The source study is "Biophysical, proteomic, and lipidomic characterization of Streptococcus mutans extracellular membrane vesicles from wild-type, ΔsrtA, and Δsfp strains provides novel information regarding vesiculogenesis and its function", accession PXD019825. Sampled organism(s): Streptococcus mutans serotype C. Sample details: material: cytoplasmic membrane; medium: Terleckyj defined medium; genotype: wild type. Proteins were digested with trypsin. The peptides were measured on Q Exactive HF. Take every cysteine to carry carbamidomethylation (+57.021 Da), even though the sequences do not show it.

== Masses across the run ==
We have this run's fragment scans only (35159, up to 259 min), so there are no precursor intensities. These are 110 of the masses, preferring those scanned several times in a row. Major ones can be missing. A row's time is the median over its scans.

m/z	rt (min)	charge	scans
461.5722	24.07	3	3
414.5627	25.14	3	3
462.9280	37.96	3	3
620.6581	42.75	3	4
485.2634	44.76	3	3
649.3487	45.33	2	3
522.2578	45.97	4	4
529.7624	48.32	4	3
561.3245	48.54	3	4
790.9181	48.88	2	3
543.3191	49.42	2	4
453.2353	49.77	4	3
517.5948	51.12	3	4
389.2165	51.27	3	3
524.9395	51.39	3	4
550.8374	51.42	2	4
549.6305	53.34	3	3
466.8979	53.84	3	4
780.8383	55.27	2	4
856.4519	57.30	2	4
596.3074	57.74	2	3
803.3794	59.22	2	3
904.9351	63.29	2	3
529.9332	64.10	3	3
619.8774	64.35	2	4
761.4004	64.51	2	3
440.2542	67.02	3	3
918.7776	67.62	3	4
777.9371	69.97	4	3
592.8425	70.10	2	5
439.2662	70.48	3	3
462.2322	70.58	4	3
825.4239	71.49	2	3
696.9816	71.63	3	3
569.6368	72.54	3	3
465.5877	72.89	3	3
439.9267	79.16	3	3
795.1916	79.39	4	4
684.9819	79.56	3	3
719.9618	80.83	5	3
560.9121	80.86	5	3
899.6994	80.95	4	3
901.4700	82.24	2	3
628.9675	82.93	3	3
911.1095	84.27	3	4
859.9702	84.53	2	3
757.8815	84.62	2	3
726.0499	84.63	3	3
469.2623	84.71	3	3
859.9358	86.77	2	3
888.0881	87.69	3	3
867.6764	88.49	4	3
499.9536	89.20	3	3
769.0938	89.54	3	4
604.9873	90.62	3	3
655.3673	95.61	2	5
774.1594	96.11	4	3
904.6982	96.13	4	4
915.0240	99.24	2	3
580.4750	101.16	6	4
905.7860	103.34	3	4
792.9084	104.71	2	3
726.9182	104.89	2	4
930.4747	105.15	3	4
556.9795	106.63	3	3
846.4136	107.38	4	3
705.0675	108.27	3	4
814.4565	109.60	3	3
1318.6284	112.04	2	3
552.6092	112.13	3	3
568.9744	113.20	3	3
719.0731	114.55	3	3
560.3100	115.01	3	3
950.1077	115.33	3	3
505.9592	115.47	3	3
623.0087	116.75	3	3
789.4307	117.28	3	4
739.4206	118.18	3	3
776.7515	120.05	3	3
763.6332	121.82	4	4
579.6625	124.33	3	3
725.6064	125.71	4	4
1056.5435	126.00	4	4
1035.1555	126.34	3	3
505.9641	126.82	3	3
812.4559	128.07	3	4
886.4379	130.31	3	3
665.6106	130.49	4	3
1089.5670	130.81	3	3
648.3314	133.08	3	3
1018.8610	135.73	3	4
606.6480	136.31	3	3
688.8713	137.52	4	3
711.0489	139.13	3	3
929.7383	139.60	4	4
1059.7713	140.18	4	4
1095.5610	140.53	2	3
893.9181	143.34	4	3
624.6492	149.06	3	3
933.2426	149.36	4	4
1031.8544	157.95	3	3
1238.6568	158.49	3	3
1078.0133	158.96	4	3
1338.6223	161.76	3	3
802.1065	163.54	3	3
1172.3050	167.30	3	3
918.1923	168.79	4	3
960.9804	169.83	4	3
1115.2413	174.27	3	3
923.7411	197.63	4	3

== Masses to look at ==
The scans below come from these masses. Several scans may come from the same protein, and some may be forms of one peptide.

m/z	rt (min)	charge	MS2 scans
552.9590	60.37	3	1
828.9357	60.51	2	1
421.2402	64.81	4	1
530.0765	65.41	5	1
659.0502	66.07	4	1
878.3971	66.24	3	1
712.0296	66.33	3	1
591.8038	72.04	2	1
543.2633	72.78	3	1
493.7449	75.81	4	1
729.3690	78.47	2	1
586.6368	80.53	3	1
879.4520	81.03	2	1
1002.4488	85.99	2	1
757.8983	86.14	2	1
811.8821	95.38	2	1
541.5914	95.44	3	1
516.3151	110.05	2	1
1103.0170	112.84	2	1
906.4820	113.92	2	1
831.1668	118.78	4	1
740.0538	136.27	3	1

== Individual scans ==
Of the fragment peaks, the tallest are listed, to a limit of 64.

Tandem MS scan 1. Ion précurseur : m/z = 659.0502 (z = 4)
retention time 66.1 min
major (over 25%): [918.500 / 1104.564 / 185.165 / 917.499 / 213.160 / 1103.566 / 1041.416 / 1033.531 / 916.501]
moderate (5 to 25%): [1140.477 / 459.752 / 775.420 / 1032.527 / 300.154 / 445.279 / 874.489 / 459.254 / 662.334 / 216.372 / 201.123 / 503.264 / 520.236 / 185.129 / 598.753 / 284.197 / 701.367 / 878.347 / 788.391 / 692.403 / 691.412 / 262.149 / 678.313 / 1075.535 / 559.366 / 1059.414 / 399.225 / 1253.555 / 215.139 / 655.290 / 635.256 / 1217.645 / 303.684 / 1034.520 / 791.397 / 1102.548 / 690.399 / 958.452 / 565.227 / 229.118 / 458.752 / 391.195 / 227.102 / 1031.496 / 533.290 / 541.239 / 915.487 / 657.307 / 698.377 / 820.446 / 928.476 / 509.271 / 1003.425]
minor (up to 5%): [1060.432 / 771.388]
Fragment assignments: 185.129 (b2), 262.149 (y2), 300.154 (b3), 391.195 (y3), 520.236 (y4), 635.256 (y5), 788.391 (b14-17^2), 878.347 (y7), 1003.425 (y16^2), 1041.416 (y8), 1060.432 (y17^2), 1140.477 (y9), 1253.555 (y10)
Peptide candidates:
#1 AIDITNHEDSFHLVYNEDEESR [highly likely, 90%]

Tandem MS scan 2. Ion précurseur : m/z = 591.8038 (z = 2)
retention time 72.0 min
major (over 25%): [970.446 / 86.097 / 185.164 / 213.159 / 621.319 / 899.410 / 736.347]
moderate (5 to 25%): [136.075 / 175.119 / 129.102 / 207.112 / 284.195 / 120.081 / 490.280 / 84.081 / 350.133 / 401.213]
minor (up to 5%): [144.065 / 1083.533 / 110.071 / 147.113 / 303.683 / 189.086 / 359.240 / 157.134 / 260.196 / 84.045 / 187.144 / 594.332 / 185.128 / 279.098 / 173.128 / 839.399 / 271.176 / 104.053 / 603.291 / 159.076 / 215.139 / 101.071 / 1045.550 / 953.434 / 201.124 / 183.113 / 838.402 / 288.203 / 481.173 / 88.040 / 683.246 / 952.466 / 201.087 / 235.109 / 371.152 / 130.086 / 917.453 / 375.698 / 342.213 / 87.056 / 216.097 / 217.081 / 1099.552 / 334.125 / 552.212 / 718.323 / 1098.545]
Fragment assignments: 86.097 (immonium L/I), 88.040 (immonium D), 104.053 (immonium M), 136.075 (immonium Y), 157.134 (int. IA-28), 175.119 (y1), 185.128 (int. IA), 185.164 (a2), 207.112 (int. AY-28), 213.159 (b2), 235.109 (int. AY), 271.176 (y2-17), 279.098 (int. YD), 284.195 (b3), 288.203 (y2), 334.125 (int. MMA), 342.213 (y3-17), 350.133 (int. AYD), 359.240 (y3), 481.173 (int. AYDM), 490.280 (y4), 621.319 (y5), 736.347 (y6), 899.410 (y7), 970.446 (y8), 1083.533 (y9)
Peptide candidates:
#1 VIAYDMMAIR [almost certain, 99%]

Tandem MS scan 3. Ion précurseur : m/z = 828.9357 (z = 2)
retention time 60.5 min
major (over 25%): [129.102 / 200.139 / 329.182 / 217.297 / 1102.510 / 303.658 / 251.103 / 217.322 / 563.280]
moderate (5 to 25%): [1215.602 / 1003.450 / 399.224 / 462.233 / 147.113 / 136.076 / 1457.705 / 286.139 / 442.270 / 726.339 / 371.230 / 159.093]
Fragment assignments: 129.102 (y1-18), 136.076 (immonium Y), 147.113 (y1), 159.093 (immonium W), 200.139 (b2), 329.182 (b3), 371.230 (int. KEI), 442.270 (b4), 462.233 (y3), 563.280 (y4), 726.339 (y5), 1003.450 (y7), 1102.510 (y8), 1215.602 (y9), 1457.705 (y11)
Peptide candidates:
#1 AKEIIVNYYTWEK [almost certain, 99%]

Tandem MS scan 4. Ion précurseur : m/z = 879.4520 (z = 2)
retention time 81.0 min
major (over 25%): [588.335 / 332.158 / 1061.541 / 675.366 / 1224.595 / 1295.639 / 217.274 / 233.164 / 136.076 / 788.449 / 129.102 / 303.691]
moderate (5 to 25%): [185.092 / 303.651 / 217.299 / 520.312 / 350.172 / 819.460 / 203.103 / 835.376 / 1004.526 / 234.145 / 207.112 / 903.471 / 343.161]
Fragment assignments: 129.102 (y1-18), 136.076 (immonium Y), 185.092 (b2-18), 203.103 (b2), 234.145 (y2), 332.158 (b3-18), 350.172 (b3), 588.335 (y6), 675.366 (y7), 788.449 (y8), 903.471 (y9), 1004.526 (y10), 1061.541 (y11), 1224.595 (y12), 1295.639 (y13)
Peptide candidates:
#1 TTFIAYGTDLSPSGLSK [almost certain, 99%]

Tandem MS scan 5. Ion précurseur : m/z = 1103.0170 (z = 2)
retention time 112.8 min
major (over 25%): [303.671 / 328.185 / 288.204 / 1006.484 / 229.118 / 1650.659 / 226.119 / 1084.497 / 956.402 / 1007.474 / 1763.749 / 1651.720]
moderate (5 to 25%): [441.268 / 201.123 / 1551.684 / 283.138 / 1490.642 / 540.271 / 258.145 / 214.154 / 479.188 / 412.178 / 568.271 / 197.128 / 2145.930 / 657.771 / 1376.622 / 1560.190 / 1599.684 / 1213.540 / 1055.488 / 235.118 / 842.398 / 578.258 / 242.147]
Fragment assignments: 201.123 (a2), 229.118 (b2), 288.204 (y2), 328.185 (b3), 441.268 (b4), 842.398 (y6), 1084.497 (y9), 1213.540 (y10), 1490.642 (y12), 1650.659 (y13), 1763.749 (y14)
Peptide candidates:
#1 DLVIICNYEGNAYFEDLR picked at isotope +1 [almost certain, 99%]

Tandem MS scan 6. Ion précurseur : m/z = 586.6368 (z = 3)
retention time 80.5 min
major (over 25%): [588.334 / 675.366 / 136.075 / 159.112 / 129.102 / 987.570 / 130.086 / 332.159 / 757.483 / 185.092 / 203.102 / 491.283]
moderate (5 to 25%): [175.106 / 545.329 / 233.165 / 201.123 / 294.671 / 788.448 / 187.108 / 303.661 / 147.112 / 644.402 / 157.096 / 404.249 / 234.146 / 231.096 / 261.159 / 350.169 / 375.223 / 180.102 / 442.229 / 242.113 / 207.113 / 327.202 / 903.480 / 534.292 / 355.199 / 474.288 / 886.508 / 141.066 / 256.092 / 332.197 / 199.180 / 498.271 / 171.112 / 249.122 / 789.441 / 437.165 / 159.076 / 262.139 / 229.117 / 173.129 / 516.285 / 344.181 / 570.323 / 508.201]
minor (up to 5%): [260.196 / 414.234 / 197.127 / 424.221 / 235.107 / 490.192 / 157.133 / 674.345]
The same neutral mass as scan 4, in a different charge state. Recurring here: that scan's b2, b3, y2, y6, y7, y8 and y9.
Fragment assignments: 129.102 (y1-18), 130.086 (y1-17), 136.075 (immonium Y), 141.066 (int. GT-18), 147.112 (y1), 159.076 (int. GT), 171.112 (int. GL), 173.129 (int. LS-28), 175.106 (a2), 185.092 (b2-18), 201.123 (int. LS), 203.102 (b2), 207.113 (int. AY-28), 229.117 (int. DL), 233.165 (int. FI-28), 234.146 (y2), 235.107 (int. AY), 242.113 (int. PSG), 249.122 (int. TF), 261.159 (int. FI), 294.671 (y6^2), 332.159 (b3-18), 332.197 (int. FIA), 350.169 (b3), 355.199 (int. PSGL), 404.249 (y4), 437.165 (int. YGTD), 442.229 (int. PSGLS), 491.283 (y5), 516.285 (b5-18), 534.292 (b5), 570.323 (y6-18), 588.334 (y6), 675.366 (y7), 788.448 (y8), 903.480 (y9)
Peptide candidates:
#1 TTFIAYGTDLSPSGLSK [almost certain, 99%]

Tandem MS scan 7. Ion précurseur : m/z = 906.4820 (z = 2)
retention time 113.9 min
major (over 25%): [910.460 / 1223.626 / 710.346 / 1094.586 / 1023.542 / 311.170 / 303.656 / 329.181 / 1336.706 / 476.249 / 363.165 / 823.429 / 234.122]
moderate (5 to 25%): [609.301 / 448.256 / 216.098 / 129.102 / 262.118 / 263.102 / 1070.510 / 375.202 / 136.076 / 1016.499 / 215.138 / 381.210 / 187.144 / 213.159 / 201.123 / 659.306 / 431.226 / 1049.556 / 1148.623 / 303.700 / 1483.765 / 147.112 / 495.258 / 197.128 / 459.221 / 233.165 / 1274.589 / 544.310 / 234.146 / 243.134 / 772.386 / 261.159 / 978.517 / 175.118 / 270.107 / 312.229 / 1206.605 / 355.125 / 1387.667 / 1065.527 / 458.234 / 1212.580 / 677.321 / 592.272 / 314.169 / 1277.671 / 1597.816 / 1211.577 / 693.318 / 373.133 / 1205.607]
Fragment assignments: 129.102 (y1-18), 147.112 (y1), 187.144 (a2), 197.128 (b2-18), 201.123 (int. IS), 215.138 (b2), 216.098 (int. TN), 233.165 (int. FL-28), 234.122 (int. NF-28), 234.146 (y2), 243.134 (int. LE), 261.159 (int. FL), 262.118 (int. NF), 311.170 (b3-18), 314.169 (int. LEA), 329.181 (b3), 363.165 (int. TNF), 375.202 (int. NFL), 381.210 (y3), 448.256 (a4), 458.234 (b4-18), 459.221 (b4-17), 476.249 (b4), 495.258 (y4), 592.272 (y5-17), 609.301 (y5), 693.318 (y6-17), 710.346 (y6), 772.386 (b7-17), 823.429 (y7), 910.460 (y8), 1023.542 (y9), 1094.586 (y10), 1205.607 (y11-18), 1206.605 (y11-17), 1223.626 (y11), 1336.706 (y12), 1483.765 (y13), 1597.816 (y14)
Peptide candidates:
#1 LTNFLEAISLTNNFSK [almost certain, 99%]

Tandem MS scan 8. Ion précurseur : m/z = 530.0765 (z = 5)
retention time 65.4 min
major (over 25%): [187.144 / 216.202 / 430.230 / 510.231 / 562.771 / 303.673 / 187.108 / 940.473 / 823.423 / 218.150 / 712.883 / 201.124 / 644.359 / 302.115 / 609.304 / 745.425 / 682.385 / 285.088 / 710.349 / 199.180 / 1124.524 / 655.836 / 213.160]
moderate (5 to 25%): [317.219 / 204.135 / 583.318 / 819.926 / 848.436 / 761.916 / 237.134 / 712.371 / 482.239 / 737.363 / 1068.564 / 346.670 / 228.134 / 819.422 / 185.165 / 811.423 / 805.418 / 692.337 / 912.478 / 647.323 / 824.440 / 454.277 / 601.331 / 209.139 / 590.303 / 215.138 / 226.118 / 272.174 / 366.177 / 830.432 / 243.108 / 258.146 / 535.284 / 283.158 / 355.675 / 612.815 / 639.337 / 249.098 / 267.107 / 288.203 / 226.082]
Fragment assignments: 185.165 (int. VI-28), 187.144 (int. TI-28), 201.124 (y2-17), 209.139 (int. HV-28), 213.160 (int. VI), 215.138 (int. TI), 218.150 (y2), 226.118 (b2-18), 228.134 (y6^3), 237.134 (int. HV), 243.108 (int. NQ), 249.098 (int. EH-18), 258.146 (int. KE), 267.107 (int. EH), 283.158 (y5-18^2), 302.115 (int. WD), 317.219 (y3), 346.670 (b6-18^2), 355.675 (b6^2), 366.177 (int. EHV), 454.277 (y4), 510.231 (b4), 562.771 (b9^2), 583.318 (y5), 590.303 (y10-17^2), 609.304 (b5), 647.323 (y11-17^2), 655.836 (y11^2), 682.385 (y6), 692.337 (b6-18), 710.349 (b6), 712.371 (y12^2), 761.916 (y13^2), 805.418 (b7-18), 811.423 (y7), 819.422 (y14^2), 819.926 (y14^2 M+1), 823.423 (b7), 912.478 (y15^2), 940.473 (y8), 1068.564 (y9), 1124.524 (b9)
Peptide candidates:
#1 DKEHVTIWDVINQKEEVEHVAK [almost certain, 99%]

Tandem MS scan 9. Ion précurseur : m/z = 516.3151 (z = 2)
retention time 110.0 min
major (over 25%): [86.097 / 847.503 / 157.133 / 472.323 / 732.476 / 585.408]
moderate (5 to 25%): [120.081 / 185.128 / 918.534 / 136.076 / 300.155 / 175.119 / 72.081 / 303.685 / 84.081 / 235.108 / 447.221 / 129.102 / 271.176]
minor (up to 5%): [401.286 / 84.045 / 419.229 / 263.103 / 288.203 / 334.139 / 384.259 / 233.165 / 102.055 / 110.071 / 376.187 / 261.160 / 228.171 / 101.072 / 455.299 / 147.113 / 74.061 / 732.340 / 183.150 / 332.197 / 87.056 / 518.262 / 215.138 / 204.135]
Fragment assignments: 86.097 (immonium L/I), 120.081 (immonium F), 157.133 (a2), 175.119 (y1), 185.128 (b2), 233.165 (int. FL-28), 235.108 (int. DF-28), 261.160 (int. FL), 263.103 (int. DF), 271.176 (y2-17), 288.203 (y2), 300.155 (b3), 332.197 (int. FLA), 334.139 (int. ADF), 376.187 (int. DFL), 384.259 (y3-17), 401.286 (y3), 419.229 (a4), 447.221 (b4), 455.299 (y4-17), 472.323 (y4), 585.408 (y5), 732.476 (y6), 847.503 (y7), 918.534 (y8)
Peptide candidates:
#1 LADFLALLR [almost certain, 99%]

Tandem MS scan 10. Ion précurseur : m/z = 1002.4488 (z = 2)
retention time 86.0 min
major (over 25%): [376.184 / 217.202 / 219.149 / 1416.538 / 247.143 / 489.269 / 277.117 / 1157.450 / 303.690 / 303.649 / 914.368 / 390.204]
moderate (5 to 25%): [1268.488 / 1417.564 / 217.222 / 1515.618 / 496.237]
Fragment assignments: 219.149 (a2), 247.143 (b2), 277.117 (int. FE), 376.184 (b3), 489.269 (b4), 496.237 (y4), 914.368 (y8), 1157.450 (y10), 1268.488 (y11-17), 1416.538 (y12), 1515.618 (y13)
Peptide candidates:
#1 VFELVMQDQSTDDFDSK [highly likely, 90%]

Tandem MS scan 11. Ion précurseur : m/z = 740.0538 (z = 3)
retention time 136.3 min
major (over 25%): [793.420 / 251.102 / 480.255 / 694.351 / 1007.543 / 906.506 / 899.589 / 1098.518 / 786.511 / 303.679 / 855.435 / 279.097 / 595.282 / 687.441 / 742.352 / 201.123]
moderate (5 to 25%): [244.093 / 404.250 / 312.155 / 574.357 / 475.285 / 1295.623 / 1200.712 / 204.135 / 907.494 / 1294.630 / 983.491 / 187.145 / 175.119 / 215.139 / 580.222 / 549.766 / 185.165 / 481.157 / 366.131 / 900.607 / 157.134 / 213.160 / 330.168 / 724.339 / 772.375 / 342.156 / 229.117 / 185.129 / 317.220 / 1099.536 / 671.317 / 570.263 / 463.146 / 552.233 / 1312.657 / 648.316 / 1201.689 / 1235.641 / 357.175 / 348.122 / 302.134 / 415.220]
Fragment assignments: 157.134 (int. AL-28), 175.119 (y1), 185.129 (int. AL), 185.165 (int. IV-28), 187.145 (int. LT-28), 201.123 (int. LD-28), 213.160 (int. IV), 215.139 (int. LT), 229.117 (int. LD), 244.093 (int. QD), 312.155 (int. LDT-18), 330.168 (int. LDT), 342.156 (b3), 357.175 (int. LQD), 480.255 (y4), 549.766 (b10^2), 570.263 (b5), 595.282 (y5), 648.316 (b12-17^2), 671.317 (b6), 694.351 (y6), 724.339 (b7-18), 742.352 (b7), 793.420 (y7), 855.435 (b8), 906.506 (y8), 983.491 (b9), 1007.543 (y9), 1098.518 (b10), 1294.630 (b12-18), 1295.623 (b12-17), 1312.657 (b12)
Peptide candidates:
#1 FGHLDTALQDLTIVVDGFTR [almost certain, 99%]
Likely also present: DYSDVLVLVASIGK, charge 2, m/z 739.91; its peaks: 204.135 (y2), 279.097 (b2), 317.220 (y3), 366.131 (b3), 404.250 (y4), 475.285 (y5), 481.157 (b4), 574.357 (y6), 580.222 (b5), 687.441 (y7), 786.511 (y8), 899.589 (y9), 1200.712 (y12)

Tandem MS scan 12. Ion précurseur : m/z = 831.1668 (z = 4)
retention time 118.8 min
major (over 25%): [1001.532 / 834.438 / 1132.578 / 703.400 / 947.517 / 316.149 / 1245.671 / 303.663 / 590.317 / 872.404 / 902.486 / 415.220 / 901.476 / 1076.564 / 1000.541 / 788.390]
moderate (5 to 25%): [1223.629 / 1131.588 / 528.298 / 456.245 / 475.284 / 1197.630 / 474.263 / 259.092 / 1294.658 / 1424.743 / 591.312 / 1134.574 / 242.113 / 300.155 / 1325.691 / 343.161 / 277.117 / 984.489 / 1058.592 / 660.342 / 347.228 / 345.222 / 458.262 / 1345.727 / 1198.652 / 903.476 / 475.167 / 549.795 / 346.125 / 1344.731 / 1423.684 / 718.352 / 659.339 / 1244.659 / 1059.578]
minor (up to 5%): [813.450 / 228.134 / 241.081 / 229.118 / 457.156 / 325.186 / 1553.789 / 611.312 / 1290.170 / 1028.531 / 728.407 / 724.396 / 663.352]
Fragment assignments: no assignments
Peptide candidates: no peptide assigned

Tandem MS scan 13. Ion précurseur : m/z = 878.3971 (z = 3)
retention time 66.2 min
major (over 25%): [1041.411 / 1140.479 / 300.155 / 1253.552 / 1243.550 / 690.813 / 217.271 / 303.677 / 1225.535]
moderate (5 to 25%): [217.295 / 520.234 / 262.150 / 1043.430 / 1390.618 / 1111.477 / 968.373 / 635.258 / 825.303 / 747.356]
Same neutral mass as scan 1, at another charge and at about the same time. The peaks in common include scan 1's b3, y2, y4, y5, y8, y9 and y10.
Fragment assignments: 262.150 (y2), 300.155 (b3), 520.234 (y4), 635.258 (y5), 690.813 (b12^2), 747.356 (b13^2), 1041.411 (y8), 1140.479 (y9), 1225.535 (b11-18), 1243.550 (b11), 1253.552 (y10), 1390.618 (y11)
Peptide candidates:
#1 AIDITNHEDSFHLVYNEDEESR [highly likely, 90%]

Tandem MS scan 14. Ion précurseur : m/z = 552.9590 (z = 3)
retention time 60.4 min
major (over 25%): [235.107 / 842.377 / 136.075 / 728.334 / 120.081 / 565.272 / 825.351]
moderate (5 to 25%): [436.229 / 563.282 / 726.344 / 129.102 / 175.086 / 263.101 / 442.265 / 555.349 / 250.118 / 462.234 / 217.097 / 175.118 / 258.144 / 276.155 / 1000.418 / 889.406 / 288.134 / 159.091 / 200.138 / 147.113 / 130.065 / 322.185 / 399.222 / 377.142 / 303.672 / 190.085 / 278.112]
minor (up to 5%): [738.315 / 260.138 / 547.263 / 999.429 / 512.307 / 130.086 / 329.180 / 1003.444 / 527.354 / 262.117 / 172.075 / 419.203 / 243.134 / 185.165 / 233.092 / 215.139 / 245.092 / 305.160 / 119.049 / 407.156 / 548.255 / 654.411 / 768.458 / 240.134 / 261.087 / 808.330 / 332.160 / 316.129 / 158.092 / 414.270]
Same neutral mass as scan 3, in a different charge state and at about the same time. Recurring here: scan 3's b2, b3, b4, y1, y3, y4, y5 and y7.
Fragment assignments: 129.102 (y1-18), 130.086 (y1-17), 136.075 (immonium Y), 147.113 (y1), 159.091 (immonium W), 200.138 (b2), 258.144 (y2-18), 276.155 (y2), 329.180 (b3), 414.270 (a4), 442.265 (b4), 462.234 (y3), 527.354 (a5), 555.349 (b5), 563.282 (y4), 654.411 (b6), 726.344 (y5), 768.458 (b7), 889.406 (y6), 1003.444 (y7)
Peptide candidates:
#1 AKEIIVNYYTWEK [almost certain, 99%]

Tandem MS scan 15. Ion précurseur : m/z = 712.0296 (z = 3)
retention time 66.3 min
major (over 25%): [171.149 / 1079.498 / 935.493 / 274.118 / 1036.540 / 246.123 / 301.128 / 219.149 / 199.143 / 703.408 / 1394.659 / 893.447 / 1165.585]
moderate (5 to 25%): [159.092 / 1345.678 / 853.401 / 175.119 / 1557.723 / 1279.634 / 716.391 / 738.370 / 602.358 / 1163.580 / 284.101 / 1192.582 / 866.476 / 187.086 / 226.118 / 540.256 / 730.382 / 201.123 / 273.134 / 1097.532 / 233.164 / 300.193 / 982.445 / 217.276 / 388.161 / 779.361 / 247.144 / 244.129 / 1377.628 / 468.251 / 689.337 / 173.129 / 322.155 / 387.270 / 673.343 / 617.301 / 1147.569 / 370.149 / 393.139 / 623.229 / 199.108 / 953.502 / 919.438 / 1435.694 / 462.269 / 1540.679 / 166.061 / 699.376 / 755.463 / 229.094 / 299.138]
Fragment assignments: 159.092 (immonium W), 244.129 (y3-17), 468.251 (y8^2), 673.343 (b5-17), 730.382 (b11^2), 935.493 (y8)
Peptide candidates:
#1 ERLQYQFHPFIWEVGGK [about even, 60%]

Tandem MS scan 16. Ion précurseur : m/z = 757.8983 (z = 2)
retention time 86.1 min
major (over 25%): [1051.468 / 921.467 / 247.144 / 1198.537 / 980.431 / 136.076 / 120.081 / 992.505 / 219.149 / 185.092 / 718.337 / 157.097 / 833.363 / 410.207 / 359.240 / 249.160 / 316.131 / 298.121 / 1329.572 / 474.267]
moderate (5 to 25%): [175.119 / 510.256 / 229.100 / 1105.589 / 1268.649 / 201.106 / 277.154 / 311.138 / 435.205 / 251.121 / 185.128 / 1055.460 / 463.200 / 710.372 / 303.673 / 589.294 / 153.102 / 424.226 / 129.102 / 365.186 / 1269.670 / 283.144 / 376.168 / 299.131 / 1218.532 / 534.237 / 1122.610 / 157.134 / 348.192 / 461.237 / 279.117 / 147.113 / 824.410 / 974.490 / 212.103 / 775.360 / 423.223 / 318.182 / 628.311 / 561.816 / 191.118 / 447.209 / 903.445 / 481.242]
Fragment assignments: 120.081 (immonium F), 129.102 (y1-18), 136.076 (immonium Y), 147.113 (y1), 219.149 (a2), 247.144 (b2), 348.192 (int. YIA), 410.207 (b3), 423.223 (y3), 424.226 (int. FYI), 461.237 (y8^2), 510.256 (y4), 710.372 (y6), 824.410 (y7), 921.467 (y8), 974.490 (y9-18), 992.505 (y9), 1105.589 (y10), 1268.649 (y11)
Peptide candidates:
#1 VFYIAPNSLSFEK [almost certain, 99%]
Likely also present: SPMFAFDEDDLAR, charge 2, m/z 757.33; its peaks: 175.119 (y1), 185.092 (b2), 316.131 (b3), 359.240 (y3), 463.200 (b4), 474.267 (y4), 534.237 (b5), 589.294 (y5), 718.337 (y6), 833.363 (y7), 980.431 (y8), 1051.468 (y9), 1198.537 (y10), 1329.572 (y11)

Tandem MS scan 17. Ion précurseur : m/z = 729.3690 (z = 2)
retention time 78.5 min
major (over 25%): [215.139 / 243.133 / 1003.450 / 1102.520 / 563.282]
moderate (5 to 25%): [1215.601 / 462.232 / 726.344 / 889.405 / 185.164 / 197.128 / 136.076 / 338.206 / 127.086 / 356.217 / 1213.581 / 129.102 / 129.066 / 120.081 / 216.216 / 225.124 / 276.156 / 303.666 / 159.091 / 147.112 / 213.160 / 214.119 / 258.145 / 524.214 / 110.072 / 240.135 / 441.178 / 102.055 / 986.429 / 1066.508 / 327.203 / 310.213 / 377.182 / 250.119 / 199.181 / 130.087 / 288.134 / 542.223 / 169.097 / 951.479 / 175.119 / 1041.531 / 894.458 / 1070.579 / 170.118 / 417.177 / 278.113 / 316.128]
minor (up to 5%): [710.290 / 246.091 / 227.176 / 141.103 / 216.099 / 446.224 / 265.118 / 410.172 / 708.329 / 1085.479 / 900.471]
Compared with scan 14, the neutral mass is about 199.13 Da lighter. The peaks in common include scan 14's y1, y2, y3, y4, y5, y6 and y7. Moved by the same mass: scan 14's b4 to 243.133 (b2 here), b5 to 356.217 (b3 here).
Fragment assignments: 102.055 (a1), 129.102 (y1-18), 130.087 (y1-17), 136.076 (immonium Y), 147.112 (y1), 159.091 (immonium W), 185.164 (int. IV-28), 199.181 (int. II-28), 213.160 (int. IV), 214.119 (int. VN), 215.139 (a2), 225.124 (b2-18), 227.176 (int. II), 243.133 (b2), 250.119 (int. NY-28), 258.145 (y2-18), 265.118 (int. YT), 276.156 (y2), 278.113 (int. NY), 288.134 (int. TW), 316.128 (int. WE), 327.203 (int. IVN), 338.206 (b3-18), 356.217 (b3), 377.182 (int. VNY), 417.177 (int. TWE), 441.178 (int. NYY), 462.232 (y3), 542.223 (int. NYYT), 563.282 (y4), 708.329 (y5-18), 726.344 (y5), 889.405 (y6), 986.429 (y7-17), 1003.450 (y7), 1102.520 (y8), 1215.601 (y9)
Peptide candidates:
#1 EIIVNYYTWEK [almost certain, 99%]

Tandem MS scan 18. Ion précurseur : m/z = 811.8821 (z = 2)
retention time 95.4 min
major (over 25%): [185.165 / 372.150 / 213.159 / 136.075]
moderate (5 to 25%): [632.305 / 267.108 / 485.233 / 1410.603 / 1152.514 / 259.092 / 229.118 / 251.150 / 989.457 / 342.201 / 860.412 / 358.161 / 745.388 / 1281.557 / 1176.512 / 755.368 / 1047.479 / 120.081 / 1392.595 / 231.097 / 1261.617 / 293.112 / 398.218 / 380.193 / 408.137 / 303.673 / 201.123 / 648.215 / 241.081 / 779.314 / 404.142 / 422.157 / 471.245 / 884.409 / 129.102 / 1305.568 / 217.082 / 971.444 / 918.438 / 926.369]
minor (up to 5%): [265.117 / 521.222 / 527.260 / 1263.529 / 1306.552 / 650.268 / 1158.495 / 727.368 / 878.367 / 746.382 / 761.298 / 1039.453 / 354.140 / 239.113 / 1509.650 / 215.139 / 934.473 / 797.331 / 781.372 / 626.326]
Fragment assignments: 120.081 (immonium F), 136.075 (immonium Y), 185.165 (a2), 201.123 (int. VE-28), 213.159 (b2), 217.082 (y2-18), 229.118 (int. VE), 231.097 (int. EE-28), 239.113 (int. HE-28), 241.081 (int. EE-18), 251.150 (int. LH), 259.092 (int. EE), 265.117 (int. EY-28), 267.108 (int. HE), 293.112 (int. EY), 342.201 (b3), 354.140 (y3-18), 358.161 (int. VEE), 372.150 (y3), 380.193 (int. LHE), 398.218 (int. FLH), 404.142 (int. EEY-18), 408.137 (int. YED), 422.157 (int. EEY), 471.245 (b4), 485.233 (y4), 521.222 (int. VEEY), 527.260 (int. FLHE), 632.305 (y5), 727.368 (y6-18), 745.388 (y6), 860.412 (y7), 878.367 (b7), 971.444 (y8-18), 989.457 (y8), 1152.514 (y9), 1281.557 (y10), 1392.595 (y11-18), 1410.603 (y11)
Peptide candidates:
#1 IVEEYEDLFLHES [almost certain, 99%]

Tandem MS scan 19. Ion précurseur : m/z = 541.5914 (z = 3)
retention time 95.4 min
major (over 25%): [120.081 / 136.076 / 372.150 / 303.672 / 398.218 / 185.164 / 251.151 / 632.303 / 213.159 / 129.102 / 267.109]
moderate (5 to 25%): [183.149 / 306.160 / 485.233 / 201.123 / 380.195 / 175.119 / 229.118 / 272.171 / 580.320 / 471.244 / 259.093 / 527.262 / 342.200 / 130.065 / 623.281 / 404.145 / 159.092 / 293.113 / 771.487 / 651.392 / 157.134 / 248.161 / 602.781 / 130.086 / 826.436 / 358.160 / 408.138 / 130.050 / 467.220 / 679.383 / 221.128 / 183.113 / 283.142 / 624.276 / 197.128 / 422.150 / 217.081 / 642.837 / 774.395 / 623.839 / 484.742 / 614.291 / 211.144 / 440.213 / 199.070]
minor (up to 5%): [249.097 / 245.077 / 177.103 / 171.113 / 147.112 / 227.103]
Same neutral mass as scan 18, in a different charge state and at about the same time. The peaks in common include that scan's b2, b3, b4, y3, y4 and y5.
Fragment assignments: 120.081 (immonium F), 136.076 (immonium Y), 185.164 (a2), 201.123 (int. VE-28), 213.159 (b2), 217.081 (y2-18), 229.118 (int. VE), 245.077 (int. ED), 249.097 (int. HE-18), 251.151 (int. LH), 259.093 (int. EE), 267.109 (int. HE), 293.113 (int. EY), 342.200 (b3), 358.160 (int. VEE), 372.150 (y3), 398.218 (int. FLH), 408.138 (int. YED), 467.220 (y4-18), 471.244 (b4), 485.233 (y4), 527.262 (int. FLHE), 614.291 (y5-18), 632.303 (y5)
Peptide candidates:
#1 IVEEYEDLFLHES [almost certain, 99%]

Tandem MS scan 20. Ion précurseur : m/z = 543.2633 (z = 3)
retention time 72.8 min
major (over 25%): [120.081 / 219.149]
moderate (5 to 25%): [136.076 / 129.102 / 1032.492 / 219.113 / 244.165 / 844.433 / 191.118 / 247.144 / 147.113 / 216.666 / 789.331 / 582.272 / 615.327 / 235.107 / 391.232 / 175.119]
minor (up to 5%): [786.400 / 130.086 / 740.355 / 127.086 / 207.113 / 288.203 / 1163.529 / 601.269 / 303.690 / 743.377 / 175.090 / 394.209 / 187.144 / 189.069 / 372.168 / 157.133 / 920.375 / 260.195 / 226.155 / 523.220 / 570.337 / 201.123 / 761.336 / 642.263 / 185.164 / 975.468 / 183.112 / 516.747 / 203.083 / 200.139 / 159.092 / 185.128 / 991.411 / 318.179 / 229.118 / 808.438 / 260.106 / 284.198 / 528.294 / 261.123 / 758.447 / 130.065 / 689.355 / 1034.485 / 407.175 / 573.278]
Fragment assignments: 120.081 (immonium F), 129.102 (y1-18), 130.086 (y1-17), 147.113 (y1), 175.090 (int. AM-28), 189.069 (int. MG), 191.118 (int. FA-28), 203.083 (int. AM), 219.113 (int. FA), 219.149 (a2), 226.155 (y2-18), 244.165 (y2), 247.144 (b2), 260.106 (int. AMG), 318.179 (int. VFA), 372.168 (int. SHF), 391.232 (y3), 394.209 (b3), 407.175 (int. FAMG), 516.747 (y9^2), 528.294 (y4), 582.272 (y10^2), 615.327 (y5), 743.377 (y6), 844.433 (y7), 975.468 (y8), 1032.492 (y9), 1163.529 (y10)
Peptide candidates:
#1 FVFAMGMTQSHFPK [almost certain, 99%]

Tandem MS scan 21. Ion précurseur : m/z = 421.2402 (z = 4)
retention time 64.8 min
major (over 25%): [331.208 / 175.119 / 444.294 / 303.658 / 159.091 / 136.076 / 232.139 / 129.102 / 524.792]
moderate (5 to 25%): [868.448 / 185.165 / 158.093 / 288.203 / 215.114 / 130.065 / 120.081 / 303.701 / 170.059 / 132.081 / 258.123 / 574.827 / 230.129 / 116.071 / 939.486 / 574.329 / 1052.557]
Fragment assignments: 136.076 (immonium Y), 158.093 (y1-17), 159.091 (immonium W), 175.119 (y1), 215.114 (y2-17), 230.129 (a2), 232.139 (y2), 258.123 (b2), 331.208 (y3), 444.294 (y4)
Peptide candidates:
#1 WAIKDKGYYLIVGR [highly likely, 90%]

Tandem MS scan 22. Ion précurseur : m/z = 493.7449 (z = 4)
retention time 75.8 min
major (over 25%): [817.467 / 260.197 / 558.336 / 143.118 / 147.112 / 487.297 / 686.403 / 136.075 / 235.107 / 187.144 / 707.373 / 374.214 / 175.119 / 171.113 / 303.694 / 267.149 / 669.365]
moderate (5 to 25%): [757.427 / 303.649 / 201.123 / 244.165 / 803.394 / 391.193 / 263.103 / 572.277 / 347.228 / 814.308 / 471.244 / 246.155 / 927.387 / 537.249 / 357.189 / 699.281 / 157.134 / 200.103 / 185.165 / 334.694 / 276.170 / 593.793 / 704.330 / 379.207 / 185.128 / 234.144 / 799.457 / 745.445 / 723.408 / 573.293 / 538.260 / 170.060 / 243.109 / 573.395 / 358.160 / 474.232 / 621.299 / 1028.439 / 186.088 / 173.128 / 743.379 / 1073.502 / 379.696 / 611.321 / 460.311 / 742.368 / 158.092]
Fragment assignments: 147.112 (y1), 260.197 (y2), 267.149 (a2), 537.249 (y9^2), 538.260 (b4), 593.793 (y10^2), 707.373 (y6), 1073.502 (y9)
Peptide candidates:
#1 FFKDFTLDNHGQFDLK [highly likely, 90%]
Likely also present: FGQGMSLAQALQAR, charge 3, m/z 493.26; its peaks: 175.119 (y1), 246.155 (y2), 374.214 (y3), 487.297 (y4), 558.336 (y5), 757.427 (y7)

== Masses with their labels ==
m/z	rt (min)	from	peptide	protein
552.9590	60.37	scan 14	AKEIIVNYYTWEK	Glycosyltransferase family 1 protein (A0AAX1K579)
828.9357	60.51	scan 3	AKEIIVNYYTWEK	Glycosyltransferase family 1 protein (A0AAX1K579)
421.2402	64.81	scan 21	WAIKDKGYYLIVGR	Glycosyltransferase family 1 protein (A0AAX1K579)
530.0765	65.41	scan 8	DKEHVTIWDVINQKEEVEHVAK	rexB
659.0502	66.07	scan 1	AIDITNHEDSFHLVYNEDEESR	rexB
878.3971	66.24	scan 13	AIDITNHEDSFHLVYNEDEESR	rexB
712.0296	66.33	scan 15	ERLQYQFHPFIWEVGGK (uncertain)	ulaG, if the peptide is right
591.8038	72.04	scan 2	VIAYDMMAIR	Glycosyltransferase family 1 protein (A0AAX1K579)
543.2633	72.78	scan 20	FVFAMGMTQSHFPK	a variant or close relative of rexB
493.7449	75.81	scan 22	FFKDFTLDNHGQFDLK	rexB
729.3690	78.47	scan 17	EIIVNYYTWEK	Glycosyltransferase family 1 protein (A0AAX1K579)
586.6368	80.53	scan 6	TTFIAYGTDLSPSGLSK	Glycosyltransferase family 1 protein (A0AAX1K579)
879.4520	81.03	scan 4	TTFIAYGTDLSPSGLSK	Glycosyltransferase family 1 protein (A0AAX1K579)
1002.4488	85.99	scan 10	VFELVMQDQSTDDFDSK	rexB
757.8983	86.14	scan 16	VFYIAPNSLSFEK	rexB
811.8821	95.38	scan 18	IVEEYEDLFLHES	Glycosyltransferase family 1 protein (A0AAX1K579)
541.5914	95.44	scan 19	IVEEYEDLFLHES	Glycosyltransferase family 1 protein (A0AAX1K579)
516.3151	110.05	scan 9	LADFLALLR	rexB
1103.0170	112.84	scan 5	DLVIICNYEGNAYFEDLR picked at isotope +1	Glycosyltransferase family 1 protein (A0AAX1K579)
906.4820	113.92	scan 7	LTNFLEAISLTNNFSK	rexB
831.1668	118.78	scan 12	no label	-
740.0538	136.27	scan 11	FGHLDTALQDLTIVVDGFTR	a variant or close relative of rexB

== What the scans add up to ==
- Scans 1, 7, 8, 9, 10, 11, 13, 16, 20 and 22: 9 peptides of ATP-dependent helicase/deoxyribonuclease subunit B (rexB, Q8DT75) or of its close relatives.
- Scans 2, 3, 4, 5, 6, 14, 17, 18, 19 and 21: 7 peptides of Glycosyltransferase family 1 protein (IGS65_004000, A0AAX1K579). These scans cover residues 71-80, 177-193, 205-218, 240-257 and 359-384 of its 384 residues.